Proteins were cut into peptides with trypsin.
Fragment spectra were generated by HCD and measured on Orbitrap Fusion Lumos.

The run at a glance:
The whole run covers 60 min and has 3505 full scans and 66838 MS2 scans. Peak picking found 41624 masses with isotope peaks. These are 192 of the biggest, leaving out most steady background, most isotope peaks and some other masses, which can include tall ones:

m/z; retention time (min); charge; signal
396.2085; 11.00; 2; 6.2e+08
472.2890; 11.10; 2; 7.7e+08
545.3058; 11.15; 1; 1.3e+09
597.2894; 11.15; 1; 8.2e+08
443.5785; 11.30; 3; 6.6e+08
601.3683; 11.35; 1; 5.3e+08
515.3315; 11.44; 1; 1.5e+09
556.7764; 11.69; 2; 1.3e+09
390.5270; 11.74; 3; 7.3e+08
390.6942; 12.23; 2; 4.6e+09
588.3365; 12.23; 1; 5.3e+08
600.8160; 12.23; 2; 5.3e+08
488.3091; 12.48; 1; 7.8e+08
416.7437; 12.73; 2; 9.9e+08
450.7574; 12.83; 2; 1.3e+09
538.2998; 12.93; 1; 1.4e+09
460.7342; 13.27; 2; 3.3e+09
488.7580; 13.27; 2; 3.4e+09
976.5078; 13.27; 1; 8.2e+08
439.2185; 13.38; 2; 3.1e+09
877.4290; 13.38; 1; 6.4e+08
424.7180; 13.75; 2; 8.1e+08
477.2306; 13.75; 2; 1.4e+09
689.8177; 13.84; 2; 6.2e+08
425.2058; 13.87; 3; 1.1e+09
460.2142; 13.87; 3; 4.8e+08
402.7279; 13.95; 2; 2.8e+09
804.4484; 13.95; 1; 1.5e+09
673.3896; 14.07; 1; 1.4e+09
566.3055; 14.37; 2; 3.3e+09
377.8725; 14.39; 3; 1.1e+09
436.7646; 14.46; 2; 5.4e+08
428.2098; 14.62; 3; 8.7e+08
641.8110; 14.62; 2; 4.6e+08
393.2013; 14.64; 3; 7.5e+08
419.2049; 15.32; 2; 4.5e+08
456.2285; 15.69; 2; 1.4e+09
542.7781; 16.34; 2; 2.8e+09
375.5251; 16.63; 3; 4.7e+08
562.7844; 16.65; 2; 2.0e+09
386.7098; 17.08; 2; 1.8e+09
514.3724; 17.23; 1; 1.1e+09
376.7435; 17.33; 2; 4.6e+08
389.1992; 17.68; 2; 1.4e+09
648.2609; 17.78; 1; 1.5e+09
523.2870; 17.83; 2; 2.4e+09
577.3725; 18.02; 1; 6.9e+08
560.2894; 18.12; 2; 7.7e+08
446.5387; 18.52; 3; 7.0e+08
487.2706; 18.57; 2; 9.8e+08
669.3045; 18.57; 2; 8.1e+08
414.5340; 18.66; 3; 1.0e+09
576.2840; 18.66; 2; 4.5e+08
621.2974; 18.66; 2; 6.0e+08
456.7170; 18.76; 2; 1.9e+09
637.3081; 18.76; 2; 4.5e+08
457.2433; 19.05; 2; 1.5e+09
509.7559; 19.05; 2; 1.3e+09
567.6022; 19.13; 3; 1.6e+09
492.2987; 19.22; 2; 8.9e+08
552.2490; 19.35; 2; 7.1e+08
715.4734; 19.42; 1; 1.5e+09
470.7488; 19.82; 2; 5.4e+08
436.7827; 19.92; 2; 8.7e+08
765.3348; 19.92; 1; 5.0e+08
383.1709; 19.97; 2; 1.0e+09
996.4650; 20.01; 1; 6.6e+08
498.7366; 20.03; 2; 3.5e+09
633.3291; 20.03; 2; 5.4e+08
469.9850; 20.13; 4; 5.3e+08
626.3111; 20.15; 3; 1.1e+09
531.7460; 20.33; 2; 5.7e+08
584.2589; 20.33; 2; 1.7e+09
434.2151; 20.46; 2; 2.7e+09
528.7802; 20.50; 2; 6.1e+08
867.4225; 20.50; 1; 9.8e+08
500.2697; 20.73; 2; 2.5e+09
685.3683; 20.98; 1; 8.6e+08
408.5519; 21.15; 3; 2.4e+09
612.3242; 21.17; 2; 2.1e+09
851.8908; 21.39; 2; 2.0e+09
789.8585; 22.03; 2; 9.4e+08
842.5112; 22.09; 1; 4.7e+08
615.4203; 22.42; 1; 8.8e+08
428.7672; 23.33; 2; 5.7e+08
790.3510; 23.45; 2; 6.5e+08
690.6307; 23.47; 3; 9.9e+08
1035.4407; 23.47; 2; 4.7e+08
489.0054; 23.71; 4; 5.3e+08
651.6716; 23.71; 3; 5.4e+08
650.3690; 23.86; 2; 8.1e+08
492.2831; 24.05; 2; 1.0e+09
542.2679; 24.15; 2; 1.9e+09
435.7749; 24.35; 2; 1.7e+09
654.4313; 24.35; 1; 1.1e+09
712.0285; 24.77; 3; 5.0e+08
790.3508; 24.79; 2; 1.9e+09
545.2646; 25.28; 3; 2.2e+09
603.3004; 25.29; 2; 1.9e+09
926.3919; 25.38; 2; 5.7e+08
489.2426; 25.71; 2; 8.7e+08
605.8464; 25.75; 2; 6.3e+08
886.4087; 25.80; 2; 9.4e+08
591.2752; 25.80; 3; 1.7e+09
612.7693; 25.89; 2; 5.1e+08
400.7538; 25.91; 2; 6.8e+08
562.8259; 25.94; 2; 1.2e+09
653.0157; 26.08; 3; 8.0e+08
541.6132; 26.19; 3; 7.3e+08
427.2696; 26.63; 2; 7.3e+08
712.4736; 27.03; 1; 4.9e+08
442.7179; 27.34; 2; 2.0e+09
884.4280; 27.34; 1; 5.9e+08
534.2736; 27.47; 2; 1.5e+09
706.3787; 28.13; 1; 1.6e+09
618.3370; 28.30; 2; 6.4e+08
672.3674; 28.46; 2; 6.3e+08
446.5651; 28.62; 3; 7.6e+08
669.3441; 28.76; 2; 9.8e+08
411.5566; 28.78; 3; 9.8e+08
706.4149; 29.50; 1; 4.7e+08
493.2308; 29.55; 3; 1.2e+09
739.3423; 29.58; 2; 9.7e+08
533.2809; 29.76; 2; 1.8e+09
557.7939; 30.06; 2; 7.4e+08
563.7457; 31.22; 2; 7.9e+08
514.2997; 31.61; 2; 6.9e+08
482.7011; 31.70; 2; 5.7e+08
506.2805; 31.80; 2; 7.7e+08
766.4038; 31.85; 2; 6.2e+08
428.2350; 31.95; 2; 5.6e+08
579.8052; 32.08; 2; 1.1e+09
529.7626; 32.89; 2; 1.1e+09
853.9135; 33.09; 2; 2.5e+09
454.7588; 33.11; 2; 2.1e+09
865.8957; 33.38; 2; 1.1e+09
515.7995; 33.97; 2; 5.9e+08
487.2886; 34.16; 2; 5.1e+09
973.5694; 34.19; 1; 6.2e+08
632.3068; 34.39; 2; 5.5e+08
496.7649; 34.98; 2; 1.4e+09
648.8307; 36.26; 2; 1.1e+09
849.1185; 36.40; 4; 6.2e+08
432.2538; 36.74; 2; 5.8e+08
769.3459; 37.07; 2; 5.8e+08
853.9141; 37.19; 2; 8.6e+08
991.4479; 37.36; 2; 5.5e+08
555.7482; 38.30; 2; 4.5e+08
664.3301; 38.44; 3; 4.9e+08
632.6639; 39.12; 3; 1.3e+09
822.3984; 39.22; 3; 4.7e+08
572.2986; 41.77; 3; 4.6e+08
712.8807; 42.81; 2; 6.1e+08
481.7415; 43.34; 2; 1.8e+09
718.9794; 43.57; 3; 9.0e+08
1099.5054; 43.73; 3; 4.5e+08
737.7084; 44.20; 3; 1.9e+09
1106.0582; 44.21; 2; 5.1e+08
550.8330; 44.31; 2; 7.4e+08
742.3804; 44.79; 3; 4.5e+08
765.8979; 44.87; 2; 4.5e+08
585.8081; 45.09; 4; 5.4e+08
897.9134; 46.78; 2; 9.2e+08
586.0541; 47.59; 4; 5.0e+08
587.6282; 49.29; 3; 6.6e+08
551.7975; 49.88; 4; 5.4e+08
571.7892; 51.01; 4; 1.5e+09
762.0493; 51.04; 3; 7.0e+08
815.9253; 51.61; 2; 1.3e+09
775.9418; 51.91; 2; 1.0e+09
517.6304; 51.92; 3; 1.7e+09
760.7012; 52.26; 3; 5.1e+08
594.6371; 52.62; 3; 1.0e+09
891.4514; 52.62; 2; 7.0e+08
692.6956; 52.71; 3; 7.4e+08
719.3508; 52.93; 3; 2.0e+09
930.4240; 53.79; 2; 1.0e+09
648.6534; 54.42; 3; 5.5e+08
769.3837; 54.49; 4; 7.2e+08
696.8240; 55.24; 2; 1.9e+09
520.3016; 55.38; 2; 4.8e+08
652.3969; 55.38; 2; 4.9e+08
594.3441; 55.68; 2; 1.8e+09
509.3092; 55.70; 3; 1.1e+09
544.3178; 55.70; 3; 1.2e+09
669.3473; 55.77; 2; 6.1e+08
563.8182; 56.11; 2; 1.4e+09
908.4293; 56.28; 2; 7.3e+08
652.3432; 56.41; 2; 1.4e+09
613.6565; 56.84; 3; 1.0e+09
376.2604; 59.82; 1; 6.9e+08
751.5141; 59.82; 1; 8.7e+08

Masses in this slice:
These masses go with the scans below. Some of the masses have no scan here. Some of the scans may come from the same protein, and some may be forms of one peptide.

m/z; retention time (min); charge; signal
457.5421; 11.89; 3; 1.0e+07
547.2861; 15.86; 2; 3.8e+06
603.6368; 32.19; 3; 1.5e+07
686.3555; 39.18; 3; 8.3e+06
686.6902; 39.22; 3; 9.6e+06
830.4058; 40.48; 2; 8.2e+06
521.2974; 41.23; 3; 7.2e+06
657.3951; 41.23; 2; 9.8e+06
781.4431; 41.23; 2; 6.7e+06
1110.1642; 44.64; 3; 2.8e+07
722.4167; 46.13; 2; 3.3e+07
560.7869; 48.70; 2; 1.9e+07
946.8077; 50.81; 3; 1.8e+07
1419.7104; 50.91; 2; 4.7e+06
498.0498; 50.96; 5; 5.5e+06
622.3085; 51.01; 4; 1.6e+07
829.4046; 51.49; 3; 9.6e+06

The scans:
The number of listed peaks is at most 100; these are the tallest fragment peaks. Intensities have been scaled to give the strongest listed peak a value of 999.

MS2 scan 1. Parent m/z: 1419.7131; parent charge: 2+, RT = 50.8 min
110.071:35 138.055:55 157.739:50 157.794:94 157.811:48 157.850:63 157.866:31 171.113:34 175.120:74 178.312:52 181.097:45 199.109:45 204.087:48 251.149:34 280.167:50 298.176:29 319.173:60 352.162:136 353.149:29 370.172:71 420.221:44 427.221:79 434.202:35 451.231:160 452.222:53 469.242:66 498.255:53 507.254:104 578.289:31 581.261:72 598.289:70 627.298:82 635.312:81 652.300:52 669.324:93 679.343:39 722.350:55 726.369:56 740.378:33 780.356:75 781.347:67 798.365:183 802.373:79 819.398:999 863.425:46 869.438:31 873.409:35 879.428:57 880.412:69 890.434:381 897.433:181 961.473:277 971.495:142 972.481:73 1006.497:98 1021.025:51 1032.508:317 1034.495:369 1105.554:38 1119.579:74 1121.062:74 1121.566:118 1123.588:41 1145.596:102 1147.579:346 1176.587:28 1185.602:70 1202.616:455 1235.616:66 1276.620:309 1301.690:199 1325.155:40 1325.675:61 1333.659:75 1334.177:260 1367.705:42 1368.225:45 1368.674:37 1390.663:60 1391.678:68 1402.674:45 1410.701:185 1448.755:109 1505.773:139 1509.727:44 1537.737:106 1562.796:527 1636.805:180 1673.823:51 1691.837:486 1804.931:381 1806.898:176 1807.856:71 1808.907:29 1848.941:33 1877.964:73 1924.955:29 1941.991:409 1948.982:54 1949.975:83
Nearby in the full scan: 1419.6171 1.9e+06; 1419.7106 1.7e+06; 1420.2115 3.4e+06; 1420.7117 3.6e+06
Fragment matches: y1 +R (175.12); y3 +GS (319.17); y4 +T (420.22); y5 +S (507.25); y6 +A (578.29); y7 +G (635.31); y8 +S (722.35); y9 +P (819.40); y10 +A (890.43); y11 +A (961.47); y12 +A (1032.51); y13 +L (1145.60); y14 +G (1202.62); y15 +V (1301.69); y16 +F (1448.76); y17 +G (1505.77); y18 +G (1562.80); y19 +E (1691.84); y20 +L (1804.93); y21 +H (1941.99); y21(2+) (971.50); y22(2+) +V (1021.03); y24(2+) +AE (1121.06); y25(2+) +E (1185.60); y28(2+) +PTV (1334.18); b4 (370.17); b5 +V (469.24); b6 +E (598.29); b7 +A (669.32); b8 +E (798.37); b9 +V (897.43); b10 +H (1034.50); b11 +L (1147.58); b12 +E (1276.62); b14 +GG (1390.66); b15 +F (1537.74); b16 +V (1636.81); b18 +GL (1806.90); b19 +A (1877.96); b20 +A (1948.98); y9-17 (802.37); y10-17 (873.41); y19-18 (1673.82); y21-17 (1924.96); y25-18(2+) (1176.59); y28-17(2+) (1325.68); b4-18 (352.16); b4-17 (353.15); b5-18 (451.23); b6-17 (581.26); b7-17 (652.30); b8-18 (780.36); b8-17 (781.35); b9-18 (879.43); b9-17 (880.41); a9 (869.44); a10 (1006.50); a11 (1119.58); parent-18(2+) (1410.70); internal GL (171.11); internal PT-18 (181.10); internal PT (199.11); internal HL (251.15); internal PTV-18 (280.17); internal PTV (298.18); internal PTVE (427.22); internal PTVEA (498.26); internal PTVEAE (627.30); immonium H (110.07); y24(2+) M+1 (1121.57); b14 M+1 (1391.68); b20 M+1 (1949.98)
Putative peptide: GNPTVEAEVHLEGGFVGLAAAPSGASTGSR (0.99)

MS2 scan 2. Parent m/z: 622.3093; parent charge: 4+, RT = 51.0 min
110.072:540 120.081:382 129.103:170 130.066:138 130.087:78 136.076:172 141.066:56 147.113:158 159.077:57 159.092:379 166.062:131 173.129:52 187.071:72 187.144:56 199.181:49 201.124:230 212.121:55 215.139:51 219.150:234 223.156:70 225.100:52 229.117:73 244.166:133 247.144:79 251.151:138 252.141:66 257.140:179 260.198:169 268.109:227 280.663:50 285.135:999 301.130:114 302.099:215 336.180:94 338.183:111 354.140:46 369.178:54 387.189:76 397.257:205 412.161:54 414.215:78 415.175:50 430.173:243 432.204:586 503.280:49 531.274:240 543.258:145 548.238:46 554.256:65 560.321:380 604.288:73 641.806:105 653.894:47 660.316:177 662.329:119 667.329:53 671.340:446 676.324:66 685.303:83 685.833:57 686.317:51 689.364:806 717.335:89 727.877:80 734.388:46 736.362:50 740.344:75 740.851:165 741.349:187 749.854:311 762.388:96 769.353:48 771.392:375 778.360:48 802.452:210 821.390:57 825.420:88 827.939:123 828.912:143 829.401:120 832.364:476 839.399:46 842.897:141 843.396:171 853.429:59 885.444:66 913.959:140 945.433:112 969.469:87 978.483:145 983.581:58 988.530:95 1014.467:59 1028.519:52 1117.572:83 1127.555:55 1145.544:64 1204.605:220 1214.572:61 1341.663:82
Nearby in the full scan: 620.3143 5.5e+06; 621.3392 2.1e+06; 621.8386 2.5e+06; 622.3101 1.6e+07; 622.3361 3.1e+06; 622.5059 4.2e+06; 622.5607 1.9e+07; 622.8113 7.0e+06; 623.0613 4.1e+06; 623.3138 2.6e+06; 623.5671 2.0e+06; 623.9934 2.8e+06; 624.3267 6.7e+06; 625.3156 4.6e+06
Fragment matches: y1 +K (147.11); y2 +I (260.20); y3 +H (397.26); y4 +Y (560.32); y4(2+) (280.66); y5 +E (689.36); y6 +I (802.45); y7 +W (988.53); y8 +E (1117.57); y9 +S (1204.61); y10 +H (1341.66); y10(2+) (671.34); y11(2+) +I (727.88); y12(2+) +S (771.39); y13(2+) +I (827.94); y14(2+) +D (885.44); y15(2+) +G (913.96); y16(2+) +E (978.48); b2 +FH (285.14); b3 +F (432.20); b4 +V (531.27); b5 +E (660.32); b6 +G (717.34); b7 +D (832.36); b13(2+) (749.85); b14(2+) +W (842.90); y1-18 (129.10); y1-17 (130.09); y5-18(2+) (336.18); y10-18(2+) (662.33); y12-18(2+) (762.39); y16-18(2+) (969.47); b9-18 (1014.47); b10-18 (1127.56); b12-18(2+) (676.32); b13-18(2+) (740.85); a2 (257.14); a4 (503.28); internal EG-28 (159.08); internal IS-28 (173.13); internal EG (187.07); internal IS (201.12); internal FV-28 (219.15); internal IH-28 (223.16); internal HS (225.10); internal VE (229.12); internal FV (247.14); internal IH (251.15); internal YH (301.13); internal EGD (302.10); internal SIH (338.18); internal HSE (354.14); internal EYH-18 (412.16); internal YHI (414.22); internal EYH (430.17); internal IEYH (543.26); immonium H (110.07); immonium F (120.08); immonium Y (136.08); immonium W (159.09); b13-18(2+) M+1 (741.35); b14(2+) M+1 (843.40)
Putative peptide: FHFVEGDISIHSEWIEYHIK (0.99)

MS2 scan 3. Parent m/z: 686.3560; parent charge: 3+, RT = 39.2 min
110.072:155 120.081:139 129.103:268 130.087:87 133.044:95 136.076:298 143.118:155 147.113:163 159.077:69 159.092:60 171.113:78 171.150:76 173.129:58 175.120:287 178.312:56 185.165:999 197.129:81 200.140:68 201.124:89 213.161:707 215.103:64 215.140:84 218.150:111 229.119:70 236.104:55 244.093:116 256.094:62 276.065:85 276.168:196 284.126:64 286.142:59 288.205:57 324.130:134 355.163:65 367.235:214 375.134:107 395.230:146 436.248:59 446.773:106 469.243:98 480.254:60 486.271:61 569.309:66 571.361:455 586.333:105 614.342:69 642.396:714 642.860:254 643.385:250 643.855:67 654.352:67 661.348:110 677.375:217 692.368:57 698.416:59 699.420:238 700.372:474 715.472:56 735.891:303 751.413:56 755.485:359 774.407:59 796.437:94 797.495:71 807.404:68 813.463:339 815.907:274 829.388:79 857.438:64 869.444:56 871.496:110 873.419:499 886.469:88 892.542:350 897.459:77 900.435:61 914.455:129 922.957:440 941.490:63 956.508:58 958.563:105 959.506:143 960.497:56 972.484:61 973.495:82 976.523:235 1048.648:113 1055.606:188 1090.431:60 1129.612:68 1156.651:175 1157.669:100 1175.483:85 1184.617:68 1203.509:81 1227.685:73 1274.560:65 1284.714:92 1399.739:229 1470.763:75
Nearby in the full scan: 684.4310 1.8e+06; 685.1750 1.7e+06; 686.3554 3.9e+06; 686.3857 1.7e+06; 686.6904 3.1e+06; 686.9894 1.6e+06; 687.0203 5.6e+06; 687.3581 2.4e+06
Fragment matches: y1 +R (175.12); y2 +L (288.21); y5 +PSV (571.36); y6 +A (642.40); y7 +I (755.49); y8 +H (892.54); y8(2+) (446.77); y9 +Y (1055.61); y10 +T (1156.65); y11 +A (1227.69); y11(2+) (614.34); y12 +G (1284.71); y12(2+) (642.86); y13 +N[Deamidated] (1399.74); y13(2+) (700.37); y14 +A (1470.76); y14(2+) (735.89); y15(2+) +C[Carbamidomethyl] (815.91); y16(2+) +D (873.42); y17(2+) +V (922.96); y18(2+) +V (972.48); b2 +IV (213.16); y15-17(2+) (807.40); a2 (185.17); internal VD (215.10); internal AN[Deamidated]G (244.09); internal DC[Carbamidomethyl] (276.07); internal VDC[Carbamidomethyl] (375.13); immonium H (110.07); immonium C(cam) (133.04); immonium Y (136.08)
Putative peptide: IVVDC[Carbamidomethyl]AN[Deamidated]GATYHIAPSVLR (0.99)

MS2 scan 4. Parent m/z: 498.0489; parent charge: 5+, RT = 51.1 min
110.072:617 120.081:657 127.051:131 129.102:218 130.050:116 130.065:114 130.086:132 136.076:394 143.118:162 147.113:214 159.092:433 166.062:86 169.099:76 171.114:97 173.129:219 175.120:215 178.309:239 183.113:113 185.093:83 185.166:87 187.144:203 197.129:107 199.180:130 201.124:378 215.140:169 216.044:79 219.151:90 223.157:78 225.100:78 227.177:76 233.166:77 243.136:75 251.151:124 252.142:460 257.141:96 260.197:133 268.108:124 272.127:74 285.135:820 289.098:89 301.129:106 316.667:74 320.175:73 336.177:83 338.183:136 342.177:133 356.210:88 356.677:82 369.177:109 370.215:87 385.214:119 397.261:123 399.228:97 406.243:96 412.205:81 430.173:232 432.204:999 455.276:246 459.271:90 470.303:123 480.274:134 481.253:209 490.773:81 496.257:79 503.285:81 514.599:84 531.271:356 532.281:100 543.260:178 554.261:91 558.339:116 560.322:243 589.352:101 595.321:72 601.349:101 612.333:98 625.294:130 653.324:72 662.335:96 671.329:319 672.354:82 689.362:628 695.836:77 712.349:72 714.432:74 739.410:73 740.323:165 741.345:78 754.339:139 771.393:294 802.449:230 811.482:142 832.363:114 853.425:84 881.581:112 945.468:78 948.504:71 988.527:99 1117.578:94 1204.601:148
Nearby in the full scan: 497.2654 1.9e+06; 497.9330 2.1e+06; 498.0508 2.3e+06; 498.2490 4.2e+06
Same neutral mass as scan 2, in a different charge state and at about the same time. The peaks in common include scan 2's y4, y5, y6, y7, y8, y9, y10(2+) and y12(2+).
Fragment matches: y1 +K (147.11); y2 +I (260.20); y3 +H (397.26); y4 +Y (560.32); y5 +E (689.36); y6 +I (802.45); y7 +W (988.53); y8 +E (1117.58); y9 +S (1204.60); y10(2+) +H (671.33); y12(2+) +SI (771.39); y12(3+) (514.60); b2 +FH (285.14); b3 +F (432.20); b4 +V (531.27); b7 +EGD (832.36); y1-18 (129.10); y1-17 (130.09); y5-18(2+) (336.18); y10-18(2+) (662.34); a2 (257.14); internal IS-28 (173.13); internal IS-18 (183.11); internal IS (201.12); internal IE-28 (215.14); internal IH-28 (223.16); internal HS (225.10); internal IE (243.14); internal IH (251.15); internal YH (301.13); internal SIH (338.18); internal EYH (430.17); internal IEYH (543.26); immonium H (110.07); immonium F (120.08); immonium Y (136.08); immonium W (159.09)
Putative peptide: FHFVEGDISIHSEWIEYHIK (0.99)

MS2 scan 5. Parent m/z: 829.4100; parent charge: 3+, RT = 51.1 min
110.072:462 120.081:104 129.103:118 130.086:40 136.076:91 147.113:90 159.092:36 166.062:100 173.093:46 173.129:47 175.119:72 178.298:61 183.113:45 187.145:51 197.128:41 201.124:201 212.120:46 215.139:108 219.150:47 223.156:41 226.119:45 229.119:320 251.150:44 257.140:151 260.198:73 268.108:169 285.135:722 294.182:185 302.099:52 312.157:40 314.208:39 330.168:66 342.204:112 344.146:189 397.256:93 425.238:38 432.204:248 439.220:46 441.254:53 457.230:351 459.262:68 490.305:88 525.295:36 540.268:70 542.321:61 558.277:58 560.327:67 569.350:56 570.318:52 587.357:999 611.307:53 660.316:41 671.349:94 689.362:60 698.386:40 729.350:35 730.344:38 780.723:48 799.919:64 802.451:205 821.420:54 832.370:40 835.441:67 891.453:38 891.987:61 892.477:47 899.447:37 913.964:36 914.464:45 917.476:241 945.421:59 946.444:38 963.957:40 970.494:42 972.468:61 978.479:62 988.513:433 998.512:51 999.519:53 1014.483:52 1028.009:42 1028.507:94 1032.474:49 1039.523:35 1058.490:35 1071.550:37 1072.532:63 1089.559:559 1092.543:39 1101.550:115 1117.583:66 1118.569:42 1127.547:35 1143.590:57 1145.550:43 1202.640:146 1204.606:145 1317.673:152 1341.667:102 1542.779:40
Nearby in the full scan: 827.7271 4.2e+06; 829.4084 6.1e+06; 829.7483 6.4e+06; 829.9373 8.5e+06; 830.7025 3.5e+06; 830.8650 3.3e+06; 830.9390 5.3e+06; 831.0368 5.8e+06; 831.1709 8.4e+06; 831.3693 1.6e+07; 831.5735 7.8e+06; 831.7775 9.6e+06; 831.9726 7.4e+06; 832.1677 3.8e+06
Same neutral mass as scan 4, at another charge and at about the same time. Shared peaks include scan 4's y2, y3, y4, y5, y6, y7, y8 and y9.
Fragment matches: y1 +K (147.11); y2 +I (260.20); y3 +H (397.26); y4 +Y (560.33); y5 +E (689.36); y6 +I (802.45); y7 +W (988.51); y8 +E (1117.58); y9 +S (1204.61); y10 +H (1341.67); y15(2+) (913.96); y16(2+) +E (978.48); y17(2+) +V (1028.01); y18(2+) +F (1101.55); b2 +FH (285.14); b3 +F (432.20); b5 +VE (660.32); b7 +GD (832.37); b9 +IS (1032.47); b10 +I (1145.55); b15(2+) (899.45); b16(2+) +E (963.96); y1-18 (129.10); y1-17 (130.09); y5-18 (671.35); y18-18(2+) (1092.54); b9-18 (1014.48); b10-18 (1127.55); a2 (257.14); internal EGD (302.10); internal ISI (314.21); immonium H (110.07); immonium F (120.08); immonium Y (136.08); immonium W (159.09); y15(2+) M+1 (914.46); y17(2+) M+1 (1028.51)
Putative peptide: FHFVEGDISIHSEWIEYHIK (0.99)
Probable co-eluting peptide: LDLDLTADSQPPVFK, charge 2, m/z 829.94; its peaks: b2 (229.12); y2 (294.18); b3 (342.20); b4 (457.23); y4 (490.31); b5 (570.32); y5 (587.36); y8 (917.48); y10 (1089.56); y11 (1202.64); y12 (1317.67)

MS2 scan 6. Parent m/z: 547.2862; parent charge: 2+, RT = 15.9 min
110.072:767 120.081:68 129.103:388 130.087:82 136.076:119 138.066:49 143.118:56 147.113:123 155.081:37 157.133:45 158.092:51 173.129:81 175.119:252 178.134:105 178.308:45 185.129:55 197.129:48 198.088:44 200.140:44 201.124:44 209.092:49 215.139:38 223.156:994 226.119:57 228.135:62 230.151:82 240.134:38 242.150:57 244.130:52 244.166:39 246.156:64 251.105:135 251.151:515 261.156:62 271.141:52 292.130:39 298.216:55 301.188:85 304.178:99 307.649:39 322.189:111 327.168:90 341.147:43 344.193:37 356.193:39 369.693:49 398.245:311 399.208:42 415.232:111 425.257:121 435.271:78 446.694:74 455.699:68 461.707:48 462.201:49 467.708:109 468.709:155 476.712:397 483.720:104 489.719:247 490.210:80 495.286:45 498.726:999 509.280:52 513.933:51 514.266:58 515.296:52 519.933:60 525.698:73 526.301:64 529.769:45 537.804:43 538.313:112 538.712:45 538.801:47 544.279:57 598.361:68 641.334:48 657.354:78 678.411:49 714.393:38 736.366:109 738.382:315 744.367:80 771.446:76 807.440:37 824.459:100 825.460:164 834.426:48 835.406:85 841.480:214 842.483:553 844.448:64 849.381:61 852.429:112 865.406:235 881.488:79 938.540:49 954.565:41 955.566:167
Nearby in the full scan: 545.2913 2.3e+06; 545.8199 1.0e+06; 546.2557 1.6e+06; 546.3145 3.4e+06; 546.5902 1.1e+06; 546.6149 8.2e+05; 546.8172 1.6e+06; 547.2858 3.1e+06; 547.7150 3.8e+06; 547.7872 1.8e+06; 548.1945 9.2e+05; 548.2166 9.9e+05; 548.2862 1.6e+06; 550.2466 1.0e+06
Fragment matches: no ion series assigned
Putative peptide: none found

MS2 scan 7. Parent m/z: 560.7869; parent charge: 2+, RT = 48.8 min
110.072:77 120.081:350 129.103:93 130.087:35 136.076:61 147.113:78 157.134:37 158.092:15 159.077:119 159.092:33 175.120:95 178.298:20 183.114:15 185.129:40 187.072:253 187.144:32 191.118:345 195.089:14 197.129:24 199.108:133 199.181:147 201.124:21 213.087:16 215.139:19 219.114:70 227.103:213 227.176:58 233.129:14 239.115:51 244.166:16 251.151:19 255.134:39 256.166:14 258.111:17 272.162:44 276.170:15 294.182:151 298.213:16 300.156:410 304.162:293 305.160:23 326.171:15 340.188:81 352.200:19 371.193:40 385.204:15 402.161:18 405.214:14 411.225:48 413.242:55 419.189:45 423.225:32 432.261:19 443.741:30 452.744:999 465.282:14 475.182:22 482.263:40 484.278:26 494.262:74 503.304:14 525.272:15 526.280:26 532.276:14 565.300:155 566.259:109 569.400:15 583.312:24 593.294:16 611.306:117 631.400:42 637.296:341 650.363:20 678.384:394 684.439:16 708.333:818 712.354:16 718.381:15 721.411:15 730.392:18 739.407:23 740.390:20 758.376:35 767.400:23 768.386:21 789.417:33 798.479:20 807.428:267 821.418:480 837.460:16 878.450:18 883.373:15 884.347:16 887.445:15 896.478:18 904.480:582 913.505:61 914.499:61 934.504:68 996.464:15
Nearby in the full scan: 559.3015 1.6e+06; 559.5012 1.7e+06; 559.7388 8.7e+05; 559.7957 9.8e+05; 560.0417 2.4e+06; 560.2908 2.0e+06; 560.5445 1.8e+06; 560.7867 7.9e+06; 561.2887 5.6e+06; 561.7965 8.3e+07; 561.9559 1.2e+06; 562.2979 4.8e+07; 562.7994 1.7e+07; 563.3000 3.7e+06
Fragment matches: y1 +R (175.12); y2 +E (304.16); y6 (708.33); y7 +L (821.42); y8 +L (934.50); b2 +[Formyl]-SA (187.07); b3 +L (300.16); b4 +L (413.24); y1-17 (158.09); a2 (159.08); a3 (272.16); internal DAA (258.11); internal ALL (298.21); internal LDAA (371.19); immonium F (120.08)
Putative peptide: [Formyl]-SALLDAAFER (0.65); [Formyl]-SALLADAFER (0.20)

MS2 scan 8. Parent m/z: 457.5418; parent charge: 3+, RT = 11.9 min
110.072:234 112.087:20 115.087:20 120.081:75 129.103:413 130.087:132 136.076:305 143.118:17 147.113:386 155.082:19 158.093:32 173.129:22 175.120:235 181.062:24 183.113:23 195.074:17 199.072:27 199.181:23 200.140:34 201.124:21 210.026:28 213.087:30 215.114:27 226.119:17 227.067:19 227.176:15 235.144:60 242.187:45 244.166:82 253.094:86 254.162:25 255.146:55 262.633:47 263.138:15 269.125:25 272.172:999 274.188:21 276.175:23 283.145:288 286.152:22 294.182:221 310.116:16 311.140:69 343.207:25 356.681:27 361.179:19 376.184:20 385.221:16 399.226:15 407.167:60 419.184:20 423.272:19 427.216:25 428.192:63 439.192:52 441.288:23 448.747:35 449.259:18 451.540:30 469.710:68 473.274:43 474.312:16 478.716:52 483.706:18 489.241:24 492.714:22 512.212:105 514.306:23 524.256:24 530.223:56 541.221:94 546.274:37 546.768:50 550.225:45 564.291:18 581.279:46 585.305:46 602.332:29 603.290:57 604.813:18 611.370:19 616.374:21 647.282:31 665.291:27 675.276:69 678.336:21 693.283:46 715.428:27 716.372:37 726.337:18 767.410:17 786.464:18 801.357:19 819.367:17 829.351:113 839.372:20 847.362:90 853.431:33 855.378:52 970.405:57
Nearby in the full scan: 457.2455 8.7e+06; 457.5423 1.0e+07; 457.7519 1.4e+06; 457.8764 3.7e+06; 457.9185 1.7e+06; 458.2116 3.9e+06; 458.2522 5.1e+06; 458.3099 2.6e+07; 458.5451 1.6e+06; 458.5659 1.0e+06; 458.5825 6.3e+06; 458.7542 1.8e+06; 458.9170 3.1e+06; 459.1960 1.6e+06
Fragment matches: no ion series assigned
Putative peptide: unknown

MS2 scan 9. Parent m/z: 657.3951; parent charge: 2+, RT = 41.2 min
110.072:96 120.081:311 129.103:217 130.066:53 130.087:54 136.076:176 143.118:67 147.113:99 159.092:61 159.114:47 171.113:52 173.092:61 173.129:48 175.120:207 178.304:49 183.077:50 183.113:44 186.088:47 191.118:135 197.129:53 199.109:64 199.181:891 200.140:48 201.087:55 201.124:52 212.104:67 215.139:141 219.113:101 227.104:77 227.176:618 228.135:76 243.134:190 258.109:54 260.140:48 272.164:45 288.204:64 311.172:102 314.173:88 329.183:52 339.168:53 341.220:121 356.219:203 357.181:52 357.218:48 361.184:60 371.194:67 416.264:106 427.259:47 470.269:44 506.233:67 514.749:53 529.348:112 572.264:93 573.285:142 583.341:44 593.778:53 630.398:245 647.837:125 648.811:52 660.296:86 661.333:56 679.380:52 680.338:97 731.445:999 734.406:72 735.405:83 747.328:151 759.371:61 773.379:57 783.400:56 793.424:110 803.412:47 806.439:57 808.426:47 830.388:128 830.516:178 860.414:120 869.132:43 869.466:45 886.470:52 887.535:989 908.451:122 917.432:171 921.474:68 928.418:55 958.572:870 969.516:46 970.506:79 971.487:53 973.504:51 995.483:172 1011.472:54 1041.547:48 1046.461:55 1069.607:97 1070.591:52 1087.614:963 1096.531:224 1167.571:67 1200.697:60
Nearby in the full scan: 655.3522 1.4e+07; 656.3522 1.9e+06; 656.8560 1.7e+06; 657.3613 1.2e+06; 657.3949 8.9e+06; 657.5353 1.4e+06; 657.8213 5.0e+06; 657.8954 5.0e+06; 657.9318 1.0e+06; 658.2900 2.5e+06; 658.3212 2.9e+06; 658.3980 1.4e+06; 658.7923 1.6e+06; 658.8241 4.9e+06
Fragment matches: no ion series assigned
Putative peptide: none found

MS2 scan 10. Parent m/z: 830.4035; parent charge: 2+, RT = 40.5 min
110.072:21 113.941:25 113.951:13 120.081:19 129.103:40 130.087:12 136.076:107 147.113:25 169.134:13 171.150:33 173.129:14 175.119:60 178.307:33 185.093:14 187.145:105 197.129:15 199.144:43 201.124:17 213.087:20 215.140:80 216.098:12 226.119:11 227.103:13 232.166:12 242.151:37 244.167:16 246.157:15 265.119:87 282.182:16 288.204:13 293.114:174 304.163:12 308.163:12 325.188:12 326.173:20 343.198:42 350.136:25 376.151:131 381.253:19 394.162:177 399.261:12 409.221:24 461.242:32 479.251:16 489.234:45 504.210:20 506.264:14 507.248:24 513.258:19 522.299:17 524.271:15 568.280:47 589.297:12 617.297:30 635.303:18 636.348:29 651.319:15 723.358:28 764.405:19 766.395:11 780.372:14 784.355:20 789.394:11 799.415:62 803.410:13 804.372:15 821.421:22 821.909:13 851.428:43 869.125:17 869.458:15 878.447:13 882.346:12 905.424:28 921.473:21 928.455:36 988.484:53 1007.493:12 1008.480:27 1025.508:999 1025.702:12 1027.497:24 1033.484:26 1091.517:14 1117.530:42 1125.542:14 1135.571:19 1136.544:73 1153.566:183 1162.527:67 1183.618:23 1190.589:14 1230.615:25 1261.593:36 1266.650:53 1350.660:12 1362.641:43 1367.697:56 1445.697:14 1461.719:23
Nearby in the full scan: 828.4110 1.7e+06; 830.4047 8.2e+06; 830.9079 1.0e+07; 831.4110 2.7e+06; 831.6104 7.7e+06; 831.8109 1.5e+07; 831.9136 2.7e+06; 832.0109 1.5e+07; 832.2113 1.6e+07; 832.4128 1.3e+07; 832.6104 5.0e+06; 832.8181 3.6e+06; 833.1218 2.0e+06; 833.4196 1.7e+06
Fragment matches: y1 +R (175.12); y2 +A (246.16); y3 +Y (409.22); y4 +L (522.30); y5 +N (636.35); y6 +Y (799.42); y7 +E (928.46); y8 +P (1025.51); y8(2+) (513.26); y9 +Q (1153.57); y10 +L (1266.65); y11 +T (1367.70); b2 +YE (293.11); b3 +T (394.16); b4 +L (507.25); b5 +Q (635.30); y8-18 (1007.49); y8-17 (1008.48); y9-17 (1136.54); y9-18(2+) (568.28); b3-18 (376.15); b4-18 (489.23); b5-18 (617.30); a2 (265.12); a4 (479.25); internal TL-28 (187.15); internal TL-18 (197.13); internal TL (215.14); internal QP (226.12); internal PE (227.10); internal LQ (242.15); internal TLQ-18 (325.19); internal TLQ (343.20); internal PEYN (504.21); immonium Y (136.08)
Putative peptide: YETLQPEYNLYAR (0.99)

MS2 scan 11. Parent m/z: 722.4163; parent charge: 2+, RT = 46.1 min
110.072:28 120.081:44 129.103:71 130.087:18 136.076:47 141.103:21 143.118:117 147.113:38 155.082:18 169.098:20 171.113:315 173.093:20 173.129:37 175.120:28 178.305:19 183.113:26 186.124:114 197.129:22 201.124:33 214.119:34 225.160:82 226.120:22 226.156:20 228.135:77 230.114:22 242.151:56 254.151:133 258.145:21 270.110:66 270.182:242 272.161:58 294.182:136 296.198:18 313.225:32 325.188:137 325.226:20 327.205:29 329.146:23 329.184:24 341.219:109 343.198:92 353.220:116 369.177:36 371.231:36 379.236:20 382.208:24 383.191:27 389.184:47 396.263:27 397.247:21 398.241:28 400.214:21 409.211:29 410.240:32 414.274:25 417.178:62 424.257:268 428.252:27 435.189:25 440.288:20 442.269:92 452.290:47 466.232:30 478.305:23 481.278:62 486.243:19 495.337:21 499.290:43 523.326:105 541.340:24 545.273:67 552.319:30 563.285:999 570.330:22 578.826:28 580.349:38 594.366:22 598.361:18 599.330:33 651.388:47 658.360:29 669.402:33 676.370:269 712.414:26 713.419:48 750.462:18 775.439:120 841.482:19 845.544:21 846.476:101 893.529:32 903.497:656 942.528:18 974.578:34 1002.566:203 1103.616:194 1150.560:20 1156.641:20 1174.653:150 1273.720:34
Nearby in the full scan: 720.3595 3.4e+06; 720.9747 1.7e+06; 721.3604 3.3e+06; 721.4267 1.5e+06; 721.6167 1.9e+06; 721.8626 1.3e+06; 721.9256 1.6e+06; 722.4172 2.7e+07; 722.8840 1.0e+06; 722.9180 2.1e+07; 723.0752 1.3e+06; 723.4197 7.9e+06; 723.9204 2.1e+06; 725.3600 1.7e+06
Fragment matches: y1 +K (147.11); y2 +F (294.18); y3 +D (409.21); y4 +G (466.23); y5 +P (563.29); y6 +L (676.37); y7 +V (775.44); y8 +A (846.48); y9 +G (903.50); y10 +V (1002.57); y11 +T (1103.62); y12 +A (1174.65); y13 +V (1273.72); b2 +VA (171.11); b3 +V (270.18); b4 +A (341.22); b5 +T (442.27); b6 +V (541.34); b7 +G (598.36); b8 +A (669.40); y1-18 (129.10); y1-17 (130.09); y5-18 (545.27); y6-18 (658.36); y12-18 (1156.64); y12-18(2+) (578.83); b5-18 (424.26); b6-18 (523.33); b7-18 (580.35); b8-18 (651.39); b9-18 (750.46); a2 (143.12); a4 (313.23); a5 (414.27); internal PG (155.08); internal AT (173.09); internal TV-28 (173.13); internal TV-18 (183.11); internal TV (201.12); internal VGA (228.14); internal AVA (242.15); internal VAT-18 (254.15); internal TVG (258.15); internal PGD (270.11); internal VAT (272.16); internal VGAV (327.21); internal ATVG (329.18); internal AVAT (343.20); internal VATV (371.23); internal LPGD (383.19); internal PGDF (417.18); immonium F (120.08)
Putative peptide: VAVATVGAVLPGDFK (0.99)

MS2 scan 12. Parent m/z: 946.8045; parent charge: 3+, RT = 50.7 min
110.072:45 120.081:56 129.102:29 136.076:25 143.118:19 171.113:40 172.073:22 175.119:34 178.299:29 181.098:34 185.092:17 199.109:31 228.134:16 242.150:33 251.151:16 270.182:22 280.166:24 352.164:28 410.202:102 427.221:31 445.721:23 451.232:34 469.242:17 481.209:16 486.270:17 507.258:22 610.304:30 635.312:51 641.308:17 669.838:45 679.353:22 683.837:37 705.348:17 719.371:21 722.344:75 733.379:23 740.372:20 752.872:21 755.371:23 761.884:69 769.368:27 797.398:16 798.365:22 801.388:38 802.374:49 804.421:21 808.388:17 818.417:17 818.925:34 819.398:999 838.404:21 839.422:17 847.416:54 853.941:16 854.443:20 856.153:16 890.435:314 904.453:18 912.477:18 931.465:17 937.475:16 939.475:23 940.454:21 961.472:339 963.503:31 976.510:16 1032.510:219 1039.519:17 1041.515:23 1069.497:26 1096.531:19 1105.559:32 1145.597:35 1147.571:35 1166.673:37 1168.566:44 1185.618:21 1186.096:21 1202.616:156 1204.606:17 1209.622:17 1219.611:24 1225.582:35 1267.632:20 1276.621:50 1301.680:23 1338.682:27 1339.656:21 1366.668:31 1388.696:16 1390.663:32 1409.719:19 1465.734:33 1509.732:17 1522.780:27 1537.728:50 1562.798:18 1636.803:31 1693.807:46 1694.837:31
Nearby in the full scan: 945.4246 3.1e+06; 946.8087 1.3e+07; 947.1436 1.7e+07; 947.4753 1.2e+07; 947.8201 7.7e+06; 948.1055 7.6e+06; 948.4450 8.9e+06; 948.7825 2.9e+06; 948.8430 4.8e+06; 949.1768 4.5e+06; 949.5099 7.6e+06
Same neutral mass as scan 1, in a different charge state and at about the same time. Shared peaks include that scan's y9, y10, y11, y12, y13, y14, y15 and y18.
Fragment matches: y1 +R (175.12); y5 (507.26); y7 +GA (635.31); y8 +S (722.34); y9 +P (819.40); y9(2+) (410.20); y10 +A (890.44); y10(2+) (445.72); y11 +A (961.47); y12 +A (1032.51); y13 +L (1145.60); y14 +G (1202.62); y15 +V (1301.68); y18 +GGF (1562.80); b2 +GN (172.07); b5 +PTV (469.24); b8 +EAE (798.37); b11 +VHL (1147.57); b12 +E (1276.62); b14 +GG (1390.66); b15 +F (1537.73); b15(2+) (769.37); b16 +V (1636.80); b17(2+) +G (847.42); b19(2+) +LA (939.48); y9-18 (801.39); y9-17 (802.37); b4-18 (352.16); b5-18 (451.23); b17-18(2+) (838.40); a15 (1509.73); internal GL-28 (143.12); internal GL (171.11); internal PT-18 (181.10); internal PS (185.09); internal PT (199.11); internal GLA (242.15); internal HL (251.15); internal VGL (270.18); internal PTVE (427.22); immonium H (110.07); immonium F (120.08)
Putative peptide: GNPTVEAEVHLEGGFVGLAAAPSGASTGSR (0.99)

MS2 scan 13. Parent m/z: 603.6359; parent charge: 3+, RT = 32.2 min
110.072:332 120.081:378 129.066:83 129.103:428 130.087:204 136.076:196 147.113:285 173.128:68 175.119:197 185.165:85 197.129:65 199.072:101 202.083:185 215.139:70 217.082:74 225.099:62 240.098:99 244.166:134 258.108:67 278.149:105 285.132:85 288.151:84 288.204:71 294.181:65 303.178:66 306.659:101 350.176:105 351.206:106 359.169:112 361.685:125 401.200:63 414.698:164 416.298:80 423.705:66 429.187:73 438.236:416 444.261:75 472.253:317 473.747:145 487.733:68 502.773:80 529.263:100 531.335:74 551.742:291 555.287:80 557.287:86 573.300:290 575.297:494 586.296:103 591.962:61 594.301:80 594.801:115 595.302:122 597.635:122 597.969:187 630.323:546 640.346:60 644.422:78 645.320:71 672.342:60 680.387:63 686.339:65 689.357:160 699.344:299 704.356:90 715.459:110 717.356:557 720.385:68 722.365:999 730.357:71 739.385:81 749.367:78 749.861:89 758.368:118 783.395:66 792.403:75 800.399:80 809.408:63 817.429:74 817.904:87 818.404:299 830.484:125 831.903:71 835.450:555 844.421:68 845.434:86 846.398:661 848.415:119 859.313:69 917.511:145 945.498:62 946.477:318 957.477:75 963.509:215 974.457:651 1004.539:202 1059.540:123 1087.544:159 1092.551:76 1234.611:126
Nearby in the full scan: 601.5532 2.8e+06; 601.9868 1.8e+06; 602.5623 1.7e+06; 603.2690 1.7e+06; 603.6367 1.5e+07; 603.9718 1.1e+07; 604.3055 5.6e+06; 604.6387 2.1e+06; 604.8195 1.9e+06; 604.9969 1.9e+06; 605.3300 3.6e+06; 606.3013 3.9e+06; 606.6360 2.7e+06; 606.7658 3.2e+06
Fragment matches: y1 +K (147.11); y2 +F (294.18); y3 +G (351.21); y4 +S (438.24); y5 +H (575.30); y5(2+) (288.15); y6 +F (722.37); y6(2+) (361.69); y7 +I (835.45); y8 +Q (963.51); y9 +E (1092.55); b3 +RDS (359.17); b4 +L (472.25); b5 +T (573.30); b6 +G (630.32); b7 +S (717.36); b8 +E (846.40); b8(2+) (423.71); b9 +Q (974.46); b9(2+) (487.73); b10 +I (1087.54); b11 +F (1234.61); b12(2+) +H (686.34); b14(2+) +SG (758.37); b15(2+) +F (831.90); y1-18 (129.10); y1-17 (130.09); y5-18 (557.29); y6-18 (704.36); y8-18 (945.50); y8-17 (946.48); y8-17(2+) (473.75); y15-18(2+) (817.90); b5-18 (555.29); b5-18(2+) (278.15); b6-18(2+) (306.66); b7-18 (699.34); b7-18(2+) (350.18); b8-18(2+) (414.70); b14-18(2+) (749.37); a4 (444.26); a7 (689.36); a8 (818.40); a10 (1059.54); parent-18(3+) (597.64); internal LT-18 (197.13); internal SE-18 (199.07); internal LT (215.14); internal SE (217.08); internal HS (225.10); internal EQ-18 (240.10); internal EQ (258.11); internal FHSG (429.19); immonium H (110.07); immonium F (120.08); parent-18(3+) M+1 (597.97)
Putative peptide: RDSLTGSEQIFHSGFK (0.99)

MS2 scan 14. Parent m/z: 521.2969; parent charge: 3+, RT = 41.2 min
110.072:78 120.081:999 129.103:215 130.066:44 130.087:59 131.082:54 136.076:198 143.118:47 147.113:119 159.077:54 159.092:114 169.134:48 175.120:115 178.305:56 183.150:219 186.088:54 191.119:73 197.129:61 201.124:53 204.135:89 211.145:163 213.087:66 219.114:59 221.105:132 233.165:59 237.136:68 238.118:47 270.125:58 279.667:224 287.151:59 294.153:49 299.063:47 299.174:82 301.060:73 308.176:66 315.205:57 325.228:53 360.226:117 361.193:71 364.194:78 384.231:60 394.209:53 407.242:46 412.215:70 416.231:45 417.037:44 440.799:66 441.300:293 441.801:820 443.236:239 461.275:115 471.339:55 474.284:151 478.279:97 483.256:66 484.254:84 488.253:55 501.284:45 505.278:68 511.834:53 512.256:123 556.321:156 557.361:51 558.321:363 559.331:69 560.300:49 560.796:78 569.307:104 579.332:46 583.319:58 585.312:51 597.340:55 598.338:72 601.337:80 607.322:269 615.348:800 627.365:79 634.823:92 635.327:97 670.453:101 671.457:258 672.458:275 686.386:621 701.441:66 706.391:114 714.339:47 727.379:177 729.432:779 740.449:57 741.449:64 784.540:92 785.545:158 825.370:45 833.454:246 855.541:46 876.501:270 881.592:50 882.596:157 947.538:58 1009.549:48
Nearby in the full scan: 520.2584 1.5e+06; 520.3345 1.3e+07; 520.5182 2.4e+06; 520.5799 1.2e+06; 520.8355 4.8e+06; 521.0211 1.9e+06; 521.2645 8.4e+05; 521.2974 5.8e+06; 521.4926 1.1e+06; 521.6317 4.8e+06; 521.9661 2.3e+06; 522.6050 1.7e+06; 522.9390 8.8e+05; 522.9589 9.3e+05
Fragment matches: y1 +K (147.11); y2 +G (204.14); y4 +GV (360.23); y5 +T (461.28); y6 +P (558.32); y6(2+) (279.67); y7 +G (615.35); y7(2+) (308.18); y8 +A (686.39); y9 +F (833.45); b3 +KPV (325.23); b7 (729.43); b8 +F (876.50); b9 +A (947.54); y1-18 (129.10); y1-17 (130.09); y7-18 (597.34); y7-18(2+) (299.17); b6-18 (598.34); a7 (701.44); internal PVGSF (488.25); internal PVGSFL (601.34); immonium F (120.08)
Putative peptide: KPVGSFLFAGPTGVGK (0.99)

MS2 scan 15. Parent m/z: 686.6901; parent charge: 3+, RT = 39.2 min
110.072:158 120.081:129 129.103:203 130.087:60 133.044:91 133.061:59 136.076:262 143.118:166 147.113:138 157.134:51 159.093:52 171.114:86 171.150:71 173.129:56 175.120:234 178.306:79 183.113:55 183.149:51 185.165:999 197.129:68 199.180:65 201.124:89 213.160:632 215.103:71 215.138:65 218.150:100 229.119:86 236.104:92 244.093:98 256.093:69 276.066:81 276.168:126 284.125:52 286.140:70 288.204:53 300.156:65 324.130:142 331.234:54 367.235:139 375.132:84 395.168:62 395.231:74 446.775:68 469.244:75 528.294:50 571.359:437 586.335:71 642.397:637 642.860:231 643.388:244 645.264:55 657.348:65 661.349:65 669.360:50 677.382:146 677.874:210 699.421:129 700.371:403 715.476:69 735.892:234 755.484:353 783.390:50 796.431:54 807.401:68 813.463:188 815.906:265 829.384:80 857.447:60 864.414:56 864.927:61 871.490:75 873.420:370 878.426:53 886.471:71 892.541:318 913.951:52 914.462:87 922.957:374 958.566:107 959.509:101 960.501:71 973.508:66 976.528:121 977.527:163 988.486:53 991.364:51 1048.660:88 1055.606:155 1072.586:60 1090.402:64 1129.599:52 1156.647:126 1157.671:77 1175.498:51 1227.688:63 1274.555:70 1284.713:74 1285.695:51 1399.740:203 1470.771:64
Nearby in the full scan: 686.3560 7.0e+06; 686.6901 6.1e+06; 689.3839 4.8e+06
Fragment matches: y1 +R (175.12); y2 +L (288.20); y5 +PSV (571.36); y6 +A (642.40); y7 +I (755.48); y8 +H (892.54); y8(2+) (446.78); y9 +Y (1055.61); y10 +T (1156.65); y11 +A (1227.69); y12 +G (1284.71); y12(2+) (642.86); y13 +N[Deamidated] (1399.74); y13(2+) (700.37); y14 +A (1470.77); y14(2+) (735.89); y15(2+) +C[Carbamidomethyl] (815.91); y16(2+) +D (873.42); y17(2+) +V (922.96); b2 +IV (213.16); y15-17(2+) (807.40); y16-18(2+) (864.41); y17-18(2+) (913.95); a2 (185.17); internal VD (215.10); internal AN[Deamidated]G (244.09); internal DC[Carbamidomethyl] (276.07); immonium H (110.07); immonium C(cam) (133.04); immonium Y (136.08)
Putative peptide: IVVDC[Carbamidomethyl]AN[Deamidated]GATYHIAPSVLR isolated at M+1 (0.90)

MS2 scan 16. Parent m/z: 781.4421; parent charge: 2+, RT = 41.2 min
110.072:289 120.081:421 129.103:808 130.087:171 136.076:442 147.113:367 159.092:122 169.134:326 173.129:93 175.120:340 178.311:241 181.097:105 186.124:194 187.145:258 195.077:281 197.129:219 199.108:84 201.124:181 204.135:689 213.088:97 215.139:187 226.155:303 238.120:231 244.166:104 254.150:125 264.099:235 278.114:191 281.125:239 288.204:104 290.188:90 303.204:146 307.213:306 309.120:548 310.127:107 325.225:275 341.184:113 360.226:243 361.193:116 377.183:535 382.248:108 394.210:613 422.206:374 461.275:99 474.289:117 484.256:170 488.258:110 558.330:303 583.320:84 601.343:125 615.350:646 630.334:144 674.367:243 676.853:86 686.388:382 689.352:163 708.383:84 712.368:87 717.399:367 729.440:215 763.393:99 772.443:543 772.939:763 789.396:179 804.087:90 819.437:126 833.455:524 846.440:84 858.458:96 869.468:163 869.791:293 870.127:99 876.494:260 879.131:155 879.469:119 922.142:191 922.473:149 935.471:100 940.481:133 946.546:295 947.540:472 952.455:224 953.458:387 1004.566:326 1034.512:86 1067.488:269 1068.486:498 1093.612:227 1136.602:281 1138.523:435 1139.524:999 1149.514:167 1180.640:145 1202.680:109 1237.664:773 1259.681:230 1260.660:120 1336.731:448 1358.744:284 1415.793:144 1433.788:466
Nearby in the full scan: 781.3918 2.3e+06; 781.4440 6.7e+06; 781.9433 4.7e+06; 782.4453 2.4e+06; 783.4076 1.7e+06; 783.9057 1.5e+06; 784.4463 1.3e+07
Same neutral mass as scan 14, at another charge and at about the same time. Recurring here: scan 14's y1, y2, y4, y5, y6, y7, y8 and y9.
Fragment matches: y1 +K (147.11); y2 +G (204.14); y3 +V (303.20); y4 +G (360.23); y5 +T (461.28); y6 +P (558.33); y7 +G (615.35); y8 +A (686.39); y9 +F (833.46); y10 +L (946.55); y11 +F (1093.61); y12 +S (1180.64); y13 +G (1237.66); y14 +V (1336.73); y15 +P (1433.79); y15(2+) (717.40); b2 +KP (226.16); b3 +V (325.23); b4 +G (382.25); b7 +SFL (729.44); b8 +F (876.49); b9 +A (947.54); b10 +G (1004.57); b13 +PTG (1259.68); b14 +V (1358.74); b15 +G (1415.79); b15(2+) (708.38); y1-18 (129.10); y1-17 (130.09); y2-18 (186.12); b3-18 (307.21); parent-18(2+) (772.44); parent-17(2+) (772.94); internal PV-28 (169.13); internal PT-18 (181.10); internal PV (197.13); internal PT (199.11); internal PVG (254.15); internal PVGS (341.18); immonium F (120.08)
Putative peptide: KPVGSFLFAGPTGVGK (0.99)

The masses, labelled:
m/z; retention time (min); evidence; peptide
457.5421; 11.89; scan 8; unknown
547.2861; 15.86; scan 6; unknown
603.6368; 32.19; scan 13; RDSLTGSEQIFHSGFK
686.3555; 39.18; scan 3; IVVDC[Carbamidomethyl]AN[Deamidated]GATYHIAPSVLR
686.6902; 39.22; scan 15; IVVDC[Carbamidomethyl]AN[Deamidated]GATYHIAPSVLR isolated at M+1
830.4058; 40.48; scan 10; YETLQPEYNLYAR
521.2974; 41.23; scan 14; KPVGSFLFAGPTGVGK
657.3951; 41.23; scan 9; unknown
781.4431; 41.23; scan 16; KPVGSFLFAGPTGVGK
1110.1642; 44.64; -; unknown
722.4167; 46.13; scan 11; VAVATVGAVLPGDFK
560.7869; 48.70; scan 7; [Formyl]-SALLDAAFER (uncertain)
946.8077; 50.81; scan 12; GNPTVEAEVHLEGGFVGLAAAPSGASTGSR
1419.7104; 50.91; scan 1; GNPTVEAEVHLEGGFVGLAAAPSGASTGSR
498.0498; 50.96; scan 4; FHFVEGDISIHSEWIEYHIK
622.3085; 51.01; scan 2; FHFVEGDISIHSEWIEYHIK
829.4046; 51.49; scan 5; FHFVEGDISIHSEWIEYHIK